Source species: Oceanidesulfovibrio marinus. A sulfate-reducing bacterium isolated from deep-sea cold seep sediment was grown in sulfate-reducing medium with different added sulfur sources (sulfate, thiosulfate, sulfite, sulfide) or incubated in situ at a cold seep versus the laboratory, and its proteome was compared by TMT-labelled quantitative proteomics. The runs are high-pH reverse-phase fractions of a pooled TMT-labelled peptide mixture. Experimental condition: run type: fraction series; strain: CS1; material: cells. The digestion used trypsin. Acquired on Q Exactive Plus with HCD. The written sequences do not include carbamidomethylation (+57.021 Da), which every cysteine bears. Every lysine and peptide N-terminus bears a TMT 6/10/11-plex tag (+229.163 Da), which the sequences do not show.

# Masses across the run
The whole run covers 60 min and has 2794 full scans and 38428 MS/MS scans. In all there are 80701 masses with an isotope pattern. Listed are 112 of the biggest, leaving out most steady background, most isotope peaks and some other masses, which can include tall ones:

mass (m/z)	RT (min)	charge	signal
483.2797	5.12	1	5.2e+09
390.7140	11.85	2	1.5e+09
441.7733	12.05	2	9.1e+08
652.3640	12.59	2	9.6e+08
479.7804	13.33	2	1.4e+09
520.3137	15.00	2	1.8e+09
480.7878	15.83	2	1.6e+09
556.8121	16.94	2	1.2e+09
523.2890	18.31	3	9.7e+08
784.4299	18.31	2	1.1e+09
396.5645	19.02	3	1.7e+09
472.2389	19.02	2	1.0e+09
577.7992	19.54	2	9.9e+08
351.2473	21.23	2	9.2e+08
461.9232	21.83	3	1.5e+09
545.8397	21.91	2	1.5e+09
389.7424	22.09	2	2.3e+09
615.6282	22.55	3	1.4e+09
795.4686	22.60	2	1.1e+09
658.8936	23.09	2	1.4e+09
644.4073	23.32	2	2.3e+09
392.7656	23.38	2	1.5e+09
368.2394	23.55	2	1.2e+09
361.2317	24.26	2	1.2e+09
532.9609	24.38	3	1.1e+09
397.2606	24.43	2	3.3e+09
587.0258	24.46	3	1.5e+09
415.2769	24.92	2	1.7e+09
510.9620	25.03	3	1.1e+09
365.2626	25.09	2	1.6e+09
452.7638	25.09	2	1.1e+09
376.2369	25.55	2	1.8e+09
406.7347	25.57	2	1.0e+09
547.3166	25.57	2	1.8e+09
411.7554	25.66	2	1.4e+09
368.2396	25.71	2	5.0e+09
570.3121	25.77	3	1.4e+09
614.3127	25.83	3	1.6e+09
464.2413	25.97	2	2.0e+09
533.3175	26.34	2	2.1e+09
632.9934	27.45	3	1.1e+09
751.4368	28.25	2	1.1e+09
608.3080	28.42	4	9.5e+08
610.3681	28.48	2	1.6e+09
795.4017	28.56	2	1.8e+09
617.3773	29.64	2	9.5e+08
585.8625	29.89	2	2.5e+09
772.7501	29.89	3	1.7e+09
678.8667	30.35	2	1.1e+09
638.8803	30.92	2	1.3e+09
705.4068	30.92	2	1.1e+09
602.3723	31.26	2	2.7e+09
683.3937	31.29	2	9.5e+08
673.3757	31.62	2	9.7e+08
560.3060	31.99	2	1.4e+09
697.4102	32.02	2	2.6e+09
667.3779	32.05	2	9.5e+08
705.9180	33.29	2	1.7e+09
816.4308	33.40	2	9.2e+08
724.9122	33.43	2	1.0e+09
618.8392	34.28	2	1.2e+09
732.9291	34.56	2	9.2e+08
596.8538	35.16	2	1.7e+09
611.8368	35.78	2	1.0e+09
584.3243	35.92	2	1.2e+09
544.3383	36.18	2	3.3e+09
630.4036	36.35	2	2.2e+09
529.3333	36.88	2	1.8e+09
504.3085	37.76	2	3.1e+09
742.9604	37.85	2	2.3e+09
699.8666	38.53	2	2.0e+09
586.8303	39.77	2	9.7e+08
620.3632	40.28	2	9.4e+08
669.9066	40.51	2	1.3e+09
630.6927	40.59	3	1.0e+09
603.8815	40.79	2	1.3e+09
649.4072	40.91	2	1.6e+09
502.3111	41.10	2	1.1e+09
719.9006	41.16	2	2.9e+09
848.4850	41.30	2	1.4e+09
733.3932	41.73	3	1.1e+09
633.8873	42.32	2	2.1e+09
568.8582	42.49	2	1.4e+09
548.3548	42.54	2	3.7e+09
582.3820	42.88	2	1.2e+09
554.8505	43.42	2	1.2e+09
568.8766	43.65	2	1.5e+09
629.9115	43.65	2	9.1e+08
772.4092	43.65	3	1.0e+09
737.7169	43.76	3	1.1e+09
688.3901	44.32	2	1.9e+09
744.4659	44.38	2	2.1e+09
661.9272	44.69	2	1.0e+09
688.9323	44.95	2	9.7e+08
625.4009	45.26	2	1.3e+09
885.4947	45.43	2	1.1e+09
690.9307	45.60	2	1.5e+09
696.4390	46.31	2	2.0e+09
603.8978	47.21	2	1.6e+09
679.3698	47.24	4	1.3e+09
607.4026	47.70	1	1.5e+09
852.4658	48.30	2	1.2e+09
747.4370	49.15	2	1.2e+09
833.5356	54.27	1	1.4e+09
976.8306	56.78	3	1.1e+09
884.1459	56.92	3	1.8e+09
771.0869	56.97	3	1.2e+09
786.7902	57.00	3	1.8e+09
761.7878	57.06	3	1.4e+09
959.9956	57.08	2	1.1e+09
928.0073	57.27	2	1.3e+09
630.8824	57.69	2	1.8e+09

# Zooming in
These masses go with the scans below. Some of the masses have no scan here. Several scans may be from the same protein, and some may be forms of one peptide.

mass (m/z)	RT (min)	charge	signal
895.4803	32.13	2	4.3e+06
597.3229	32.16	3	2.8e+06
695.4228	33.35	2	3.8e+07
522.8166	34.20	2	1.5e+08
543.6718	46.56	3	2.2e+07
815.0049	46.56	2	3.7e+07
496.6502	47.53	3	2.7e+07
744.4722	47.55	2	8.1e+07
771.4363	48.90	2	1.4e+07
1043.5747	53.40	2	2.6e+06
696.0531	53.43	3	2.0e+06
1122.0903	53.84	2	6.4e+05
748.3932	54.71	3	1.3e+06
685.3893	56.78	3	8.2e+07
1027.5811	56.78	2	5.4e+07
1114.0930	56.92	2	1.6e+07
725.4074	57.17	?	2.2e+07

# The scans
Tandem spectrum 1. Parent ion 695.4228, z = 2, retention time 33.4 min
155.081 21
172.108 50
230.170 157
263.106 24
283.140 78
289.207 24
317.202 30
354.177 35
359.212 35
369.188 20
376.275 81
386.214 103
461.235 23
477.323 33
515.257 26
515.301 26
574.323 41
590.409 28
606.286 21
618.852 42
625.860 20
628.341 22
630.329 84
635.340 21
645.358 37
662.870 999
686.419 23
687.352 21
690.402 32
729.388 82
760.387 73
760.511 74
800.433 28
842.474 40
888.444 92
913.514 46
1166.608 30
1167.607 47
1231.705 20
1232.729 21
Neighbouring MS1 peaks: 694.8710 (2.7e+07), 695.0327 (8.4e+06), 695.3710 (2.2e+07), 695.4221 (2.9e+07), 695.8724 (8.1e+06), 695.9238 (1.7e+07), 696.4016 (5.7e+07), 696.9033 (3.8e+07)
What each peak is:
376.275 y1 +K
477.323 y2 +T
590.409 y3 +I
760.511 y5 +GI
359.212 b1 +E
515.301 b3 +GV
630.329 b4 +D
687.352 b5 +G
800.433 b6 +I
913.514 b7 +I
686.419 parent-18(2+)
230.170 cleaved tag
Top hit: EGVDGIITK - 99%
Protein: FAD-binding oxidoreductase (E8L03_19270, A0ABX6NJS6)
Another precursor seems to contribute: ACLADQPGQAITIEPGGR, charge 3, m/z 695.03; its peaks: y4 386.214, b2 461.235, y5 515.257, b3 574.323, y6 628.341, b4 645.358, y7 729.388, b5 760.387, y8 842.474, b6 888.444

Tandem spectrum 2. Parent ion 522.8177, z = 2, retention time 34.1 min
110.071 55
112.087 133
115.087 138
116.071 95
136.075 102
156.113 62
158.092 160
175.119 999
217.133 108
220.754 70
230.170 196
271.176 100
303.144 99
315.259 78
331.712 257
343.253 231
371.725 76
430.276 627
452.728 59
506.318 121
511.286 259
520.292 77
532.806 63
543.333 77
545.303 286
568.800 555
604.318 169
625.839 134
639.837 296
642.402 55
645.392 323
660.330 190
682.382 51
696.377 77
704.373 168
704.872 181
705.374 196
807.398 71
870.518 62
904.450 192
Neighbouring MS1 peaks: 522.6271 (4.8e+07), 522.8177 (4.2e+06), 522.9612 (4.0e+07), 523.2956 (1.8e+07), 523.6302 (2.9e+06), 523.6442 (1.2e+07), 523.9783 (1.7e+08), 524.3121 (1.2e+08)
What each peak is:
175.119 y1 +R
343.253 b1 +L
543.333 b3 +AE
642.402 b4 +V
870.518 b6 +LD
158.092 y1-17
315.259 a1
112.087 R-17 immonium
230.170 cleaved tag
Top hit: LAEVLDR - 55% or something unlisted - 45%
Protein: FAD-binding oxidoreductase (E8L03_19270, A0ABX6NJS6), if the peptide is right

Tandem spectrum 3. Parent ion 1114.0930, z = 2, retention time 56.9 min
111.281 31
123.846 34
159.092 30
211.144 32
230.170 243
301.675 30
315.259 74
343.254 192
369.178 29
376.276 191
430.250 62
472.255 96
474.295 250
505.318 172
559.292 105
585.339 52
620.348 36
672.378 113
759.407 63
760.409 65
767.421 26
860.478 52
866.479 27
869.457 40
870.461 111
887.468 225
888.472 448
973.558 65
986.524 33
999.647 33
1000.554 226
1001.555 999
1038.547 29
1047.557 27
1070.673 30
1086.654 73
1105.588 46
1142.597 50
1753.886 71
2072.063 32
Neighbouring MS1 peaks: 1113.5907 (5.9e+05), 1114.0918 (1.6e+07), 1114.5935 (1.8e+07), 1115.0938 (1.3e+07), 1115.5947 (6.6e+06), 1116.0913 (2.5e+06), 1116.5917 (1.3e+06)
What each peak is:
376.276 y1 +K
505.318 y2 +E
620.348 y3 +D
767.421 y4 +F
866.479 y5 +V
1142.597 y7 +FE
1753.886 y13
343.254 b1 +I
474.295 b2 +M
986.524 b7
315.259 a1
1105.588 parent-17(2+)
230.170 cleaved tag
Top hit: IMPTENAVFEVFDEK - 99%
Protein: FAD-binding oxidoreductase (E8L03_19270, A0ABX6NJS6)

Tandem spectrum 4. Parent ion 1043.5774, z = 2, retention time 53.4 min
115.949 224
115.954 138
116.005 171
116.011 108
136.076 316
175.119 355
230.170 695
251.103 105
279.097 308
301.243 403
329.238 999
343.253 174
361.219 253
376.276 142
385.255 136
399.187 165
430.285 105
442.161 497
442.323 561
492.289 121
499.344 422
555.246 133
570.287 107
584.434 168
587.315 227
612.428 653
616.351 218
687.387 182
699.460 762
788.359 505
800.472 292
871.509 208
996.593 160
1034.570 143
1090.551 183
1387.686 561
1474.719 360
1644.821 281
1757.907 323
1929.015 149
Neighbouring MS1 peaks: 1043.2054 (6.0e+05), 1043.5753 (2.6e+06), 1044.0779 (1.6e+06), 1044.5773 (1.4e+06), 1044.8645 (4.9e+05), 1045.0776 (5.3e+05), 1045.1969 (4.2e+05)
What each peak is:
175.119 y1 +R
361.219 y3 +SV
587.315 y5 +PE
1090.551 y9
1387.686 y12 +PAE
1474.719 y13 +S
1644.821 y15 +GL
1757.907 y16 +L
329.238 b1 +V
442.323 b2 +L
499.344 b3 +G
612.428 b4 +L
699.460 b5 +S
996.593 b8 +PAE
570.287 y5-17
788.359 y6-17
301.243 a1
584.434 a4
1034.570 parent-18(2+)
230.170 cleaved tag
Top hit: VLGLSPAELATW(diox)PESVR - 85% or something unlisted - 15%
Protein: FAD-binding oxidoreductase (E8L03_19270, A0ABX6NJS6)

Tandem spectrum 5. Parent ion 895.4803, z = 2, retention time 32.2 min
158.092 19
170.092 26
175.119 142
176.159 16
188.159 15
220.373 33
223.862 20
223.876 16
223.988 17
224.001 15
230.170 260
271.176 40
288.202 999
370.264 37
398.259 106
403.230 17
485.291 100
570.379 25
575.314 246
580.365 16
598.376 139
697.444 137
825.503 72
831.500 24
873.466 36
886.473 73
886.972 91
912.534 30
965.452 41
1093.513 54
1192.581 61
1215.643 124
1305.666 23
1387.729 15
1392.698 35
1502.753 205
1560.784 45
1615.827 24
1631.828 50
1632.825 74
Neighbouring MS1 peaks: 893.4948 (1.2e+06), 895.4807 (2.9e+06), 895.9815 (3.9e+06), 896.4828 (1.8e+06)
What each peak is:
175.119 y1 +R
288.202 y2 +L
403.230 y3 +D
575.314 y5 +AT
965.452 y9
1093.513 y10 +Q
1192.581 y11 +V
1305.666 y12 +L
1392.698 y13 +S
398.259 b2 +PA
485.291 b3 +S
598.376 b4 +L
697.444 b5 +V
825.503 b6 +Q
912.534 b7 +S
1215.643 b10 +STD
1387.729 b12 +AT
1502.753 b13 +D
1615.827 b14 +L
158.092 y1-17
271.176 y2-17
580.365 b4-18
370.264 a2
570.379 a4
886.473 parent-18(2+)
886.972 parent-17(2+)
230.170 cleaved tag
Top hit: PASLVQSSTDATDLR - 99%
Protein: FAD-binding oxidoreductase (E8L03_19270, A0ABX6NJS6)

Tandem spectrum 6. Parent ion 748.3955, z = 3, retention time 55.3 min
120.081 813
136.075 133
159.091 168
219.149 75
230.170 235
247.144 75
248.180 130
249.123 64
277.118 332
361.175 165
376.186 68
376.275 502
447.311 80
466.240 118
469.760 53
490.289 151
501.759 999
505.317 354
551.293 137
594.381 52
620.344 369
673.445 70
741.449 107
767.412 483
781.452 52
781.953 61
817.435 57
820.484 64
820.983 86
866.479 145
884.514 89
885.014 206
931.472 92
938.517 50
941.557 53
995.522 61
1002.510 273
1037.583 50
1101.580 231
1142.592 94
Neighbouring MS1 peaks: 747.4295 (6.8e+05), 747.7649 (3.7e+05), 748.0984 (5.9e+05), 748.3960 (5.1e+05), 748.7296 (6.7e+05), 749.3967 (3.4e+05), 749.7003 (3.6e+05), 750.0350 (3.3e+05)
Relative to scan 3, the neutral mass is about 15.99 Da heavier. Recurring here: scan 3's y1, y2, y3, y4, y5 and y7. Moved by the same mass: scan 3's b2 to 490.289, b7 to 1002.510.
What each peak is:
376.275 y1 +K
505.317 y2 +E
620.344 y3 +D
767.412 y4 +F
866.479 y5 +V
995.522 y6 +E
1142.592 y7 +F
490.289 b2 +IM(ox)
817.435 b5 +PTE
931.472 b6 +N
1002.510 b7 +A
1101.580 b8 +V
938.517 b7-64
1037.583 b8-64
219.149 int VF-28
247.144 int VF
249.123 int FE-28
277.118 int FE
376.186 int VFE
120.081 F immonium
230.170 cleaved tag
Top hit: IM(ox)PTENAVFEVFDEK - 99%
Protein: FAD-binding oxidoreductase (E8L03_19270, A0ABX6NJS6)

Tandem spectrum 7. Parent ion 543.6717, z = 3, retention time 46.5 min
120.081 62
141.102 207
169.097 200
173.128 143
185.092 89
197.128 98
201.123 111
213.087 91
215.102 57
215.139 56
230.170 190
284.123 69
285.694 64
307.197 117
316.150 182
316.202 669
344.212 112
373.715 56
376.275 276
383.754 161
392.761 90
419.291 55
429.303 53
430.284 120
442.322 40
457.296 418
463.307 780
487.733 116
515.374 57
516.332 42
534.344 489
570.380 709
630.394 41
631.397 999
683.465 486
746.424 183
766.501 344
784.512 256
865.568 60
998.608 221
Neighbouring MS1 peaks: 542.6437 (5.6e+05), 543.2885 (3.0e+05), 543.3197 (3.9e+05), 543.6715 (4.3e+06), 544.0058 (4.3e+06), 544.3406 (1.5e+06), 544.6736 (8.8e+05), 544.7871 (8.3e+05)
What each peak is:
376.275 y1 +K
463.307 y2 +S
534.344 y3 +A
631.397 y4 +P
316.202 y4(2+)
746.424 y5 +D
373.715 y5(2+)
344.212 b1 +N
457.296 b2 +L
570.380 b3 +L
683.465 b4 +L
784.512 b5 +T
998.608 b7 +VD
516.332 y3-18
307.197 y4-18(2+)
766.501 b5-18
865.568 b6-18
429.303 a2
141.102 int PA-28
169.097 int PA
173.128 int TV-28
185.092 int DP-28
197.128 int LT-18
201.123 int TV
213.087 int DP
215.102 int VD
215.139 int LT
284.123 int DPA
316.150 int TVD
230.170 cleaved tag
Top hit: NLLLTVDPASK - 99%
Protein: FAD-binding oxidoreductase (E8L03_19270, A0ABX6NJS6)

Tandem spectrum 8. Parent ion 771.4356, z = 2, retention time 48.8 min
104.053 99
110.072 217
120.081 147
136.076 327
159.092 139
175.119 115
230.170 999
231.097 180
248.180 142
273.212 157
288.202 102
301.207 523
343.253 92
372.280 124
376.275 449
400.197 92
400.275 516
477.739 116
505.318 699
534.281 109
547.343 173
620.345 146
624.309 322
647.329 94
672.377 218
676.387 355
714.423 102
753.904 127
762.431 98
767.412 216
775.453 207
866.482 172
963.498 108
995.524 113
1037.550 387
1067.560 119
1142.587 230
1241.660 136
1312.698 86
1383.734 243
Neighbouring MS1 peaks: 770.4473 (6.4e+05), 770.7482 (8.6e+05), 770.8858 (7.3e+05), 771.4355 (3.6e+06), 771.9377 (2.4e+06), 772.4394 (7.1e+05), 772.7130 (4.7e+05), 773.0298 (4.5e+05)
Relative to scan 3, the neutral mass is about 685.31 Da lighter. Recurring here: that scan's y1, y2, y3, y4, y5 and y7. Moved by the same mass: scan 3's b7 to 301.207 (b1 here).
What each peak is:
376.275 y1 +K
505.318 y2 +E
620.345 y3 +D
767.412 y4 +F
866.482 y5 +V
995.524 y6 +E
1142.587 y7 +F
1241.660 y8 +V
301.207 b1 +A
400.275 b2 +V
547.343 b3 +F
676.387 b4 +E
775.453 b5 +V
1037.550 b7 +FD
273.212 a1
372.280 a2
762.431 parent-18(2+)
120.081 F immonium
230.170 cleaved tag
Top hit: AVFEVFDEK - 99%
Protein: FAD-binding oxidoreductase (E8L03_19270, A0ABX6NJS6)

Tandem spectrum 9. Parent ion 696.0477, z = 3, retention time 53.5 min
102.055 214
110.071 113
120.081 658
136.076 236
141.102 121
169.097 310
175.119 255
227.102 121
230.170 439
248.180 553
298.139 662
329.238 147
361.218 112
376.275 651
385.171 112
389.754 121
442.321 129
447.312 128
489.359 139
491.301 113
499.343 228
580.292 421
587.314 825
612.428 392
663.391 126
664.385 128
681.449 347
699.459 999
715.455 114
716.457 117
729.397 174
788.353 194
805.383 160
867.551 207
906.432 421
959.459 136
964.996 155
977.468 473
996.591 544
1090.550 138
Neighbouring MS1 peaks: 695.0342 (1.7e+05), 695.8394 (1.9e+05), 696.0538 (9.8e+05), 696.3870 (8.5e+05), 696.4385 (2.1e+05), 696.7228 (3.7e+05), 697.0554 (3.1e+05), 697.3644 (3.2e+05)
The same neutral mass as scan 4, at another charge and at about the same time. Recurring here: scan 4's b3, b4, b5, b8, y1, y3, y5 and y9.
What each peak is:
175.119 y1 +R
361.218 y3 +SV
587.314 y5 +PE
805.383 y6 +W(diox)
906.432 y7 +T
977.468 y8 +A
1090.550 y9 +L
329.238 b1 +V
442.321 b2 +L
499.343 b3 +G
612.428 b4 +L
699.459 b5 +S
867.551 b7 +PA
996.591 b8 +E
788.353 y6-17
959.459 y8-18
681.449 b5-18
141.102 int PA-28
169.097 int PA
227.102 int PE
298.139 int PAE
385.171 int SPAE
102.055 E immonium
230.170 cleaved tag
Top hit: VLGLSPAELATW(diox)PESVR - 90%
Protein: FAD-binding oxidoreductase (E8L03_19270, A0ABX6NJS6)

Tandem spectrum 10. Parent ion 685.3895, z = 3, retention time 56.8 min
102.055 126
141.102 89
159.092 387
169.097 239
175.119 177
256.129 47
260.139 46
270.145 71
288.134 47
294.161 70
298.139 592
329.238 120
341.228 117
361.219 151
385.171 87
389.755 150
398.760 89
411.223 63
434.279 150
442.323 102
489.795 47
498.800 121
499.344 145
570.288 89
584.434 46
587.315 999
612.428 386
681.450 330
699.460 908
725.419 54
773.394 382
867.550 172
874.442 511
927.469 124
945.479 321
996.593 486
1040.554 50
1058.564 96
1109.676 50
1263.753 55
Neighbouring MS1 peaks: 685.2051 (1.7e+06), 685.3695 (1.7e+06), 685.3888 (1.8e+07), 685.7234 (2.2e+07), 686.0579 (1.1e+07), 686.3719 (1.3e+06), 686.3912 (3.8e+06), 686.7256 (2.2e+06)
Compared with scan 9, this peptide measures about 31.97 Da lighter. Shared peaks include scan 9's b3, b4, b5, b7, b8, y1, y3 and y5. Shifted by that mass: scan 9's y6 to 773.394, y7 to 874.442, y8 to 945.479, y9 to 1058.564.
What each peak is:
175.119 y1 +R
361.219 y3 +SV
587.315 y5 +PE
294.161 y5(2+)
773.394 y6 +W
874.442 y7 +T
945.479 y8 +A
1058.564 y9 +L
329.238 b1 +V
442.323 b2 +L
499.344 b3 +G
612.428 b4 +L
699.460 b5 +S
867.550 b7 +PA
996.593 b8 +E
1109.676 b9 +L
570.288 y5-17
927.469 y8-18
1040.554 y9-18
681.450 b5-18
1263.753 b11-18
584.434 a4
141.102 int PA-28
169.097 int PA
256.129 int SPA
260.139 int TW-28
288.134 int TW
298.139 int PAE
385.171 int SPAE
411.223 int PAEL
102.055 E immonium
159.092 W immonium
Top hit: VLGLSPAELATWPESVR - 99%
Protein: FAD-binding oxidoreductase (E8L03_19270, A0ABX6NJS6)

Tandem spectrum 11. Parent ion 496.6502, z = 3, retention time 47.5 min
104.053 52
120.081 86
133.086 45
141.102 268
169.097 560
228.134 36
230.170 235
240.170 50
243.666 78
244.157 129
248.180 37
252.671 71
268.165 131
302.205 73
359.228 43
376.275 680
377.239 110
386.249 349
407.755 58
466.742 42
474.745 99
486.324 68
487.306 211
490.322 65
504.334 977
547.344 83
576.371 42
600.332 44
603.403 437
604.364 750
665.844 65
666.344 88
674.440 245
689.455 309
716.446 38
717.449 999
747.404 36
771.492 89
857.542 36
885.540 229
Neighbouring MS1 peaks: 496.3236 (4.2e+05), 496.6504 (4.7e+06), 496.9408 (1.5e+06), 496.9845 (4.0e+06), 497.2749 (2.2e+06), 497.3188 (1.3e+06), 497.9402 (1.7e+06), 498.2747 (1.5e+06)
What each peak is:
376.275 y1 +K
504.334 y2 +Q
252.671 y2(2+)
603.403 y3 +V
302.205 y3(2+)
674.440 y4 +A
771.492 y5 +P
386.249 y5(2+)
377.239 b1 +F
490.322 b2 +L
547.344 b3 +G
604.364 b4 +G
717.449 b5 +L
885.540 b7 +PA
486.324 y2-18
487.306 y2-17
244.157 y2-17(2+)
576.371 a4
689.455 a5
857.542 a7
141.102 int PA-28
169.097 int PA
228.134 int VQ
268.165 int GLP
120.081 F immonium
230.170 cleaved tag
Top hit: FLGGLPAVQK - 99%
Protein: FAD-binding oxidoreductase (E8L03_19270, A0ABX6NJS6)

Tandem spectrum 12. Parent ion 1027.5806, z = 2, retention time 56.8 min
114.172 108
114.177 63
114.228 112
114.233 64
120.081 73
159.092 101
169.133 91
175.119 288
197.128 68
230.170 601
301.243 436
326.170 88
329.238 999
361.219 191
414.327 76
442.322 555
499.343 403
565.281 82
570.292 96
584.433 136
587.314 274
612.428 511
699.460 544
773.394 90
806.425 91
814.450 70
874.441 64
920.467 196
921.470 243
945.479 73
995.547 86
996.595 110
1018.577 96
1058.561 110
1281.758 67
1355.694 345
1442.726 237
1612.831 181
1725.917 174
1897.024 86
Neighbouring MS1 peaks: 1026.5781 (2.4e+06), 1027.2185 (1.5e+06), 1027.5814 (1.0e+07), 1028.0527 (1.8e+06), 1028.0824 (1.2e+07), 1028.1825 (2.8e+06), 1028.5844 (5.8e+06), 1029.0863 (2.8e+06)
The same neutral mass as scan 10, at another charge and at about the same time. The peaks in common include scan 10's b8, y1, y3, y5, y6, y7, y8 and y9.
What each peak is:
175.119 y1 +R
361.219 y3 +SV
587.314 y5 +PE
773.394 y6 +W
874.441 y7 +T
945.479 y8 +A
1058.561 y9 +L
1355.694 y12 +PAE
1442.726 y13 +S
1612.831 y15 +GL
1725.917 y16 +L
329.238 b1 +V
442.322 b2 +L
499.343 b3 +G
612.428 b4 +L
699.460 b5 +S
996.595 b8 +PAE
1281.758 b11 +LAT
570.292 y5-17
301.243 a1
414.327 a2
584.433 a4
1018.577 parent-18(2+)
159.092 W immonium
230.170 cleaved tag
Top hit: VLGLSPAELATWPESVR - 99%
Protein: FAD-binding oxidoreductase (E8L03_19270, A0ABX6NJS6)

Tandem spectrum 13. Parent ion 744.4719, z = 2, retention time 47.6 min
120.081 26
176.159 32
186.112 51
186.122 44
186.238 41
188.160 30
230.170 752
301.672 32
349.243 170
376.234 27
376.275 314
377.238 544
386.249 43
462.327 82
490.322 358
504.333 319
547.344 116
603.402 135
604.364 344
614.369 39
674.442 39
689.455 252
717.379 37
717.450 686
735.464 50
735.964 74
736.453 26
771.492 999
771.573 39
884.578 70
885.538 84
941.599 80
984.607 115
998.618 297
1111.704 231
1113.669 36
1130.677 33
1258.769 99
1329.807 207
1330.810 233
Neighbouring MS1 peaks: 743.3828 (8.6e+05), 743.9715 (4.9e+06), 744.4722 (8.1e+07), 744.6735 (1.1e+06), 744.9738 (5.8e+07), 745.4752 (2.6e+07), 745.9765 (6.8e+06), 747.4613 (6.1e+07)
Same neutral mass as scan 11, at another charge and at about the same time. Recurring here: scan 11's b5, b7, y1, y2, y3, y4, y5 and y5(2+).
What each peak is:
376.275 y1 +K
504.333 y2 +Q
603.402 y3 +V
674.442 y4 +A
771.492 y5 +P
386.249 y5(2+)
884.578 y6 +L
941.599 y7 +G
998.618 y8 +G
1111.704 y9 +L
377.238 b1 +F
490.322 b2 +L
547.344 b3 +G
604.364 b4 +G
717.450 b5 +L
885.538 b7 +PA
984.607 b8 +V
349.243 a1
462.327 a2
689.455 a5
735.464 parent-18(2+)
735.964 parent-17(2+)
120.081 F immonium
230.170 cleaved tag
Top hit: FLGGLPAVQK - 99%
Protein: FAD-binding oxidoreductase (E8L03_19270, A0ABX6NJS6)

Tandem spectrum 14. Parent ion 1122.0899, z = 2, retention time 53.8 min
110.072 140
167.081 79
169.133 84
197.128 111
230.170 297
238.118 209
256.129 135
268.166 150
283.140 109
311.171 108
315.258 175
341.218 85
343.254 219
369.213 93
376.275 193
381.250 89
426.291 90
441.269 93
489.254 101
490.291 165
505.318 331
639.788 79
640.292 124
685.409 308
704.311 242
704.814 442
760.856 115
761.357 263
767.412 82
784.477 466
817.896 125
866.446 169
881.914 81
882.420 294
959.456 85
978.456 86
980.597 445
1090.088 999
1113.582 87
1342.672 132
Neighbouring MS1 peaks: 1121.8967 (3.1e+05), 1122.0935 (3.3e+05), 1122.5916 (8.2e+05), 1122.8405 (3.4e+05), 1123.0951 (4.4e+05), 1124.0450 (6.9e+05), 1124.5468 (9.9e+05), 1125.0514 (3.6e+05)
The same neutral mass as scan 6, at another charge. Recurring here: that scan's b2, y1, y2 and y4.
What each peak is:
376.275 y1 +K
505.318 y2 +E
767.412 y4 +FD
343.254 b1 +I
490.291 b2 +M(ox)
426.291 b2-64
315.258 a1
1090.088 parent-64(2+)
1113.582 parent-17(2+)
230.170 cleaved tag
Top hit: IM(ox)PTENAVFEVFDEK - 90%
Protein: FAD-binding oxidoreductase (E8L03_19270, A0ABX6NJS6)

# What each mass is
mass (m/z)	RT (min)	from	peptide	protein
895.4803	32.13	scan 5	PASLVQSSTDATDLR	FAD-binding oxidoreductase (A0ABX6NJS6)
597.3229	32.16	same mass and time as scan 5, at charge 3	PASLVQSSTDATDLR	FAD-binding oxidoreductase (A0ABX6NJS6)
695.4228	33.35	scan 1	EGVDGIITK	FAD-binding oxidoreductase (A0ABX6NJS6)
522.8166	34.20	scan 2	LAEVLDR (uncertain)	FAD-binding oxidoreductase (A0ABX6NJS6), if the peptide is right
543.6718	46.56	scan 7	NLLLTVDPASK	FAD-binding oxidoreductase (A0ABX6NJS6)
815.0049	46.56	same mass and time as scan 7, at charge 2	NLLLTVDPASK	FAD-binding oxidoreductase (A0ABX6NJS6)
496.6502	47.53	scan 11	FLGGLPAVQK	FAD-binding oxidoreductase (A0ABX6NJS6)
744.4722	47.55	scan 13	FLGGLPAVQK	FAD-binding oxidoreductase (A0ABX6NJS6)
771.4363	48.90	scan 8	AVFEVFDEK	FAD-binding oxidoreductase (A0ABX6NJS6)
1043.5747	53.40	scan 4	VLGLSPAELATW(diox)PESVR	FAD-binding oxidoreductase (A0ABX6NJS6)
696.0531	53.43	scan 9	VLGLSPAELATW(diox)PESVR	FAD-binding oxidoreductase (A0ABX6NJS6)
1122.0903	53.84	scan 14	IM(ox)PTENAVFEVFDEK	FAD-binding oxidoreductase (A0ABX6NJS6)
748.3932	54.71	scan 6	IM(ox)PTENAVFEVFDEK	FAD-binding oxidoreductase (A0ABX6NJS6)
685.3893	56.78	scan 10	VLGLSPAELATWPESVR	FAD-binding oxidoreductase (A0ABX6NJS6)
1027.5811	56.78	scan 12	VLGLSPAELATWPESVR	FAD-binding oxidoreductase (A0ABX6NJS6)
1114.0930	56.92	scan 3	IMPTENAVFEVFDEK	FAD-binding oxidoreductase (A0ABX6NJS6)
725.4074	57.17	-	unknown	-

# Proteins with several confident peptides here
- Scans 1, 3, 4, 5, 6, 7, 8, 9, 10, 11, 12, 13 and 14: 7 peptides of FAD-binding oxidoreductase (E8L03_19270, A0ABX6NJS6). These scans cover residues 19-35, 120-134, 224-234, 287-301 and 328-346 of its 1214 residues. Scan 2 may belong here too.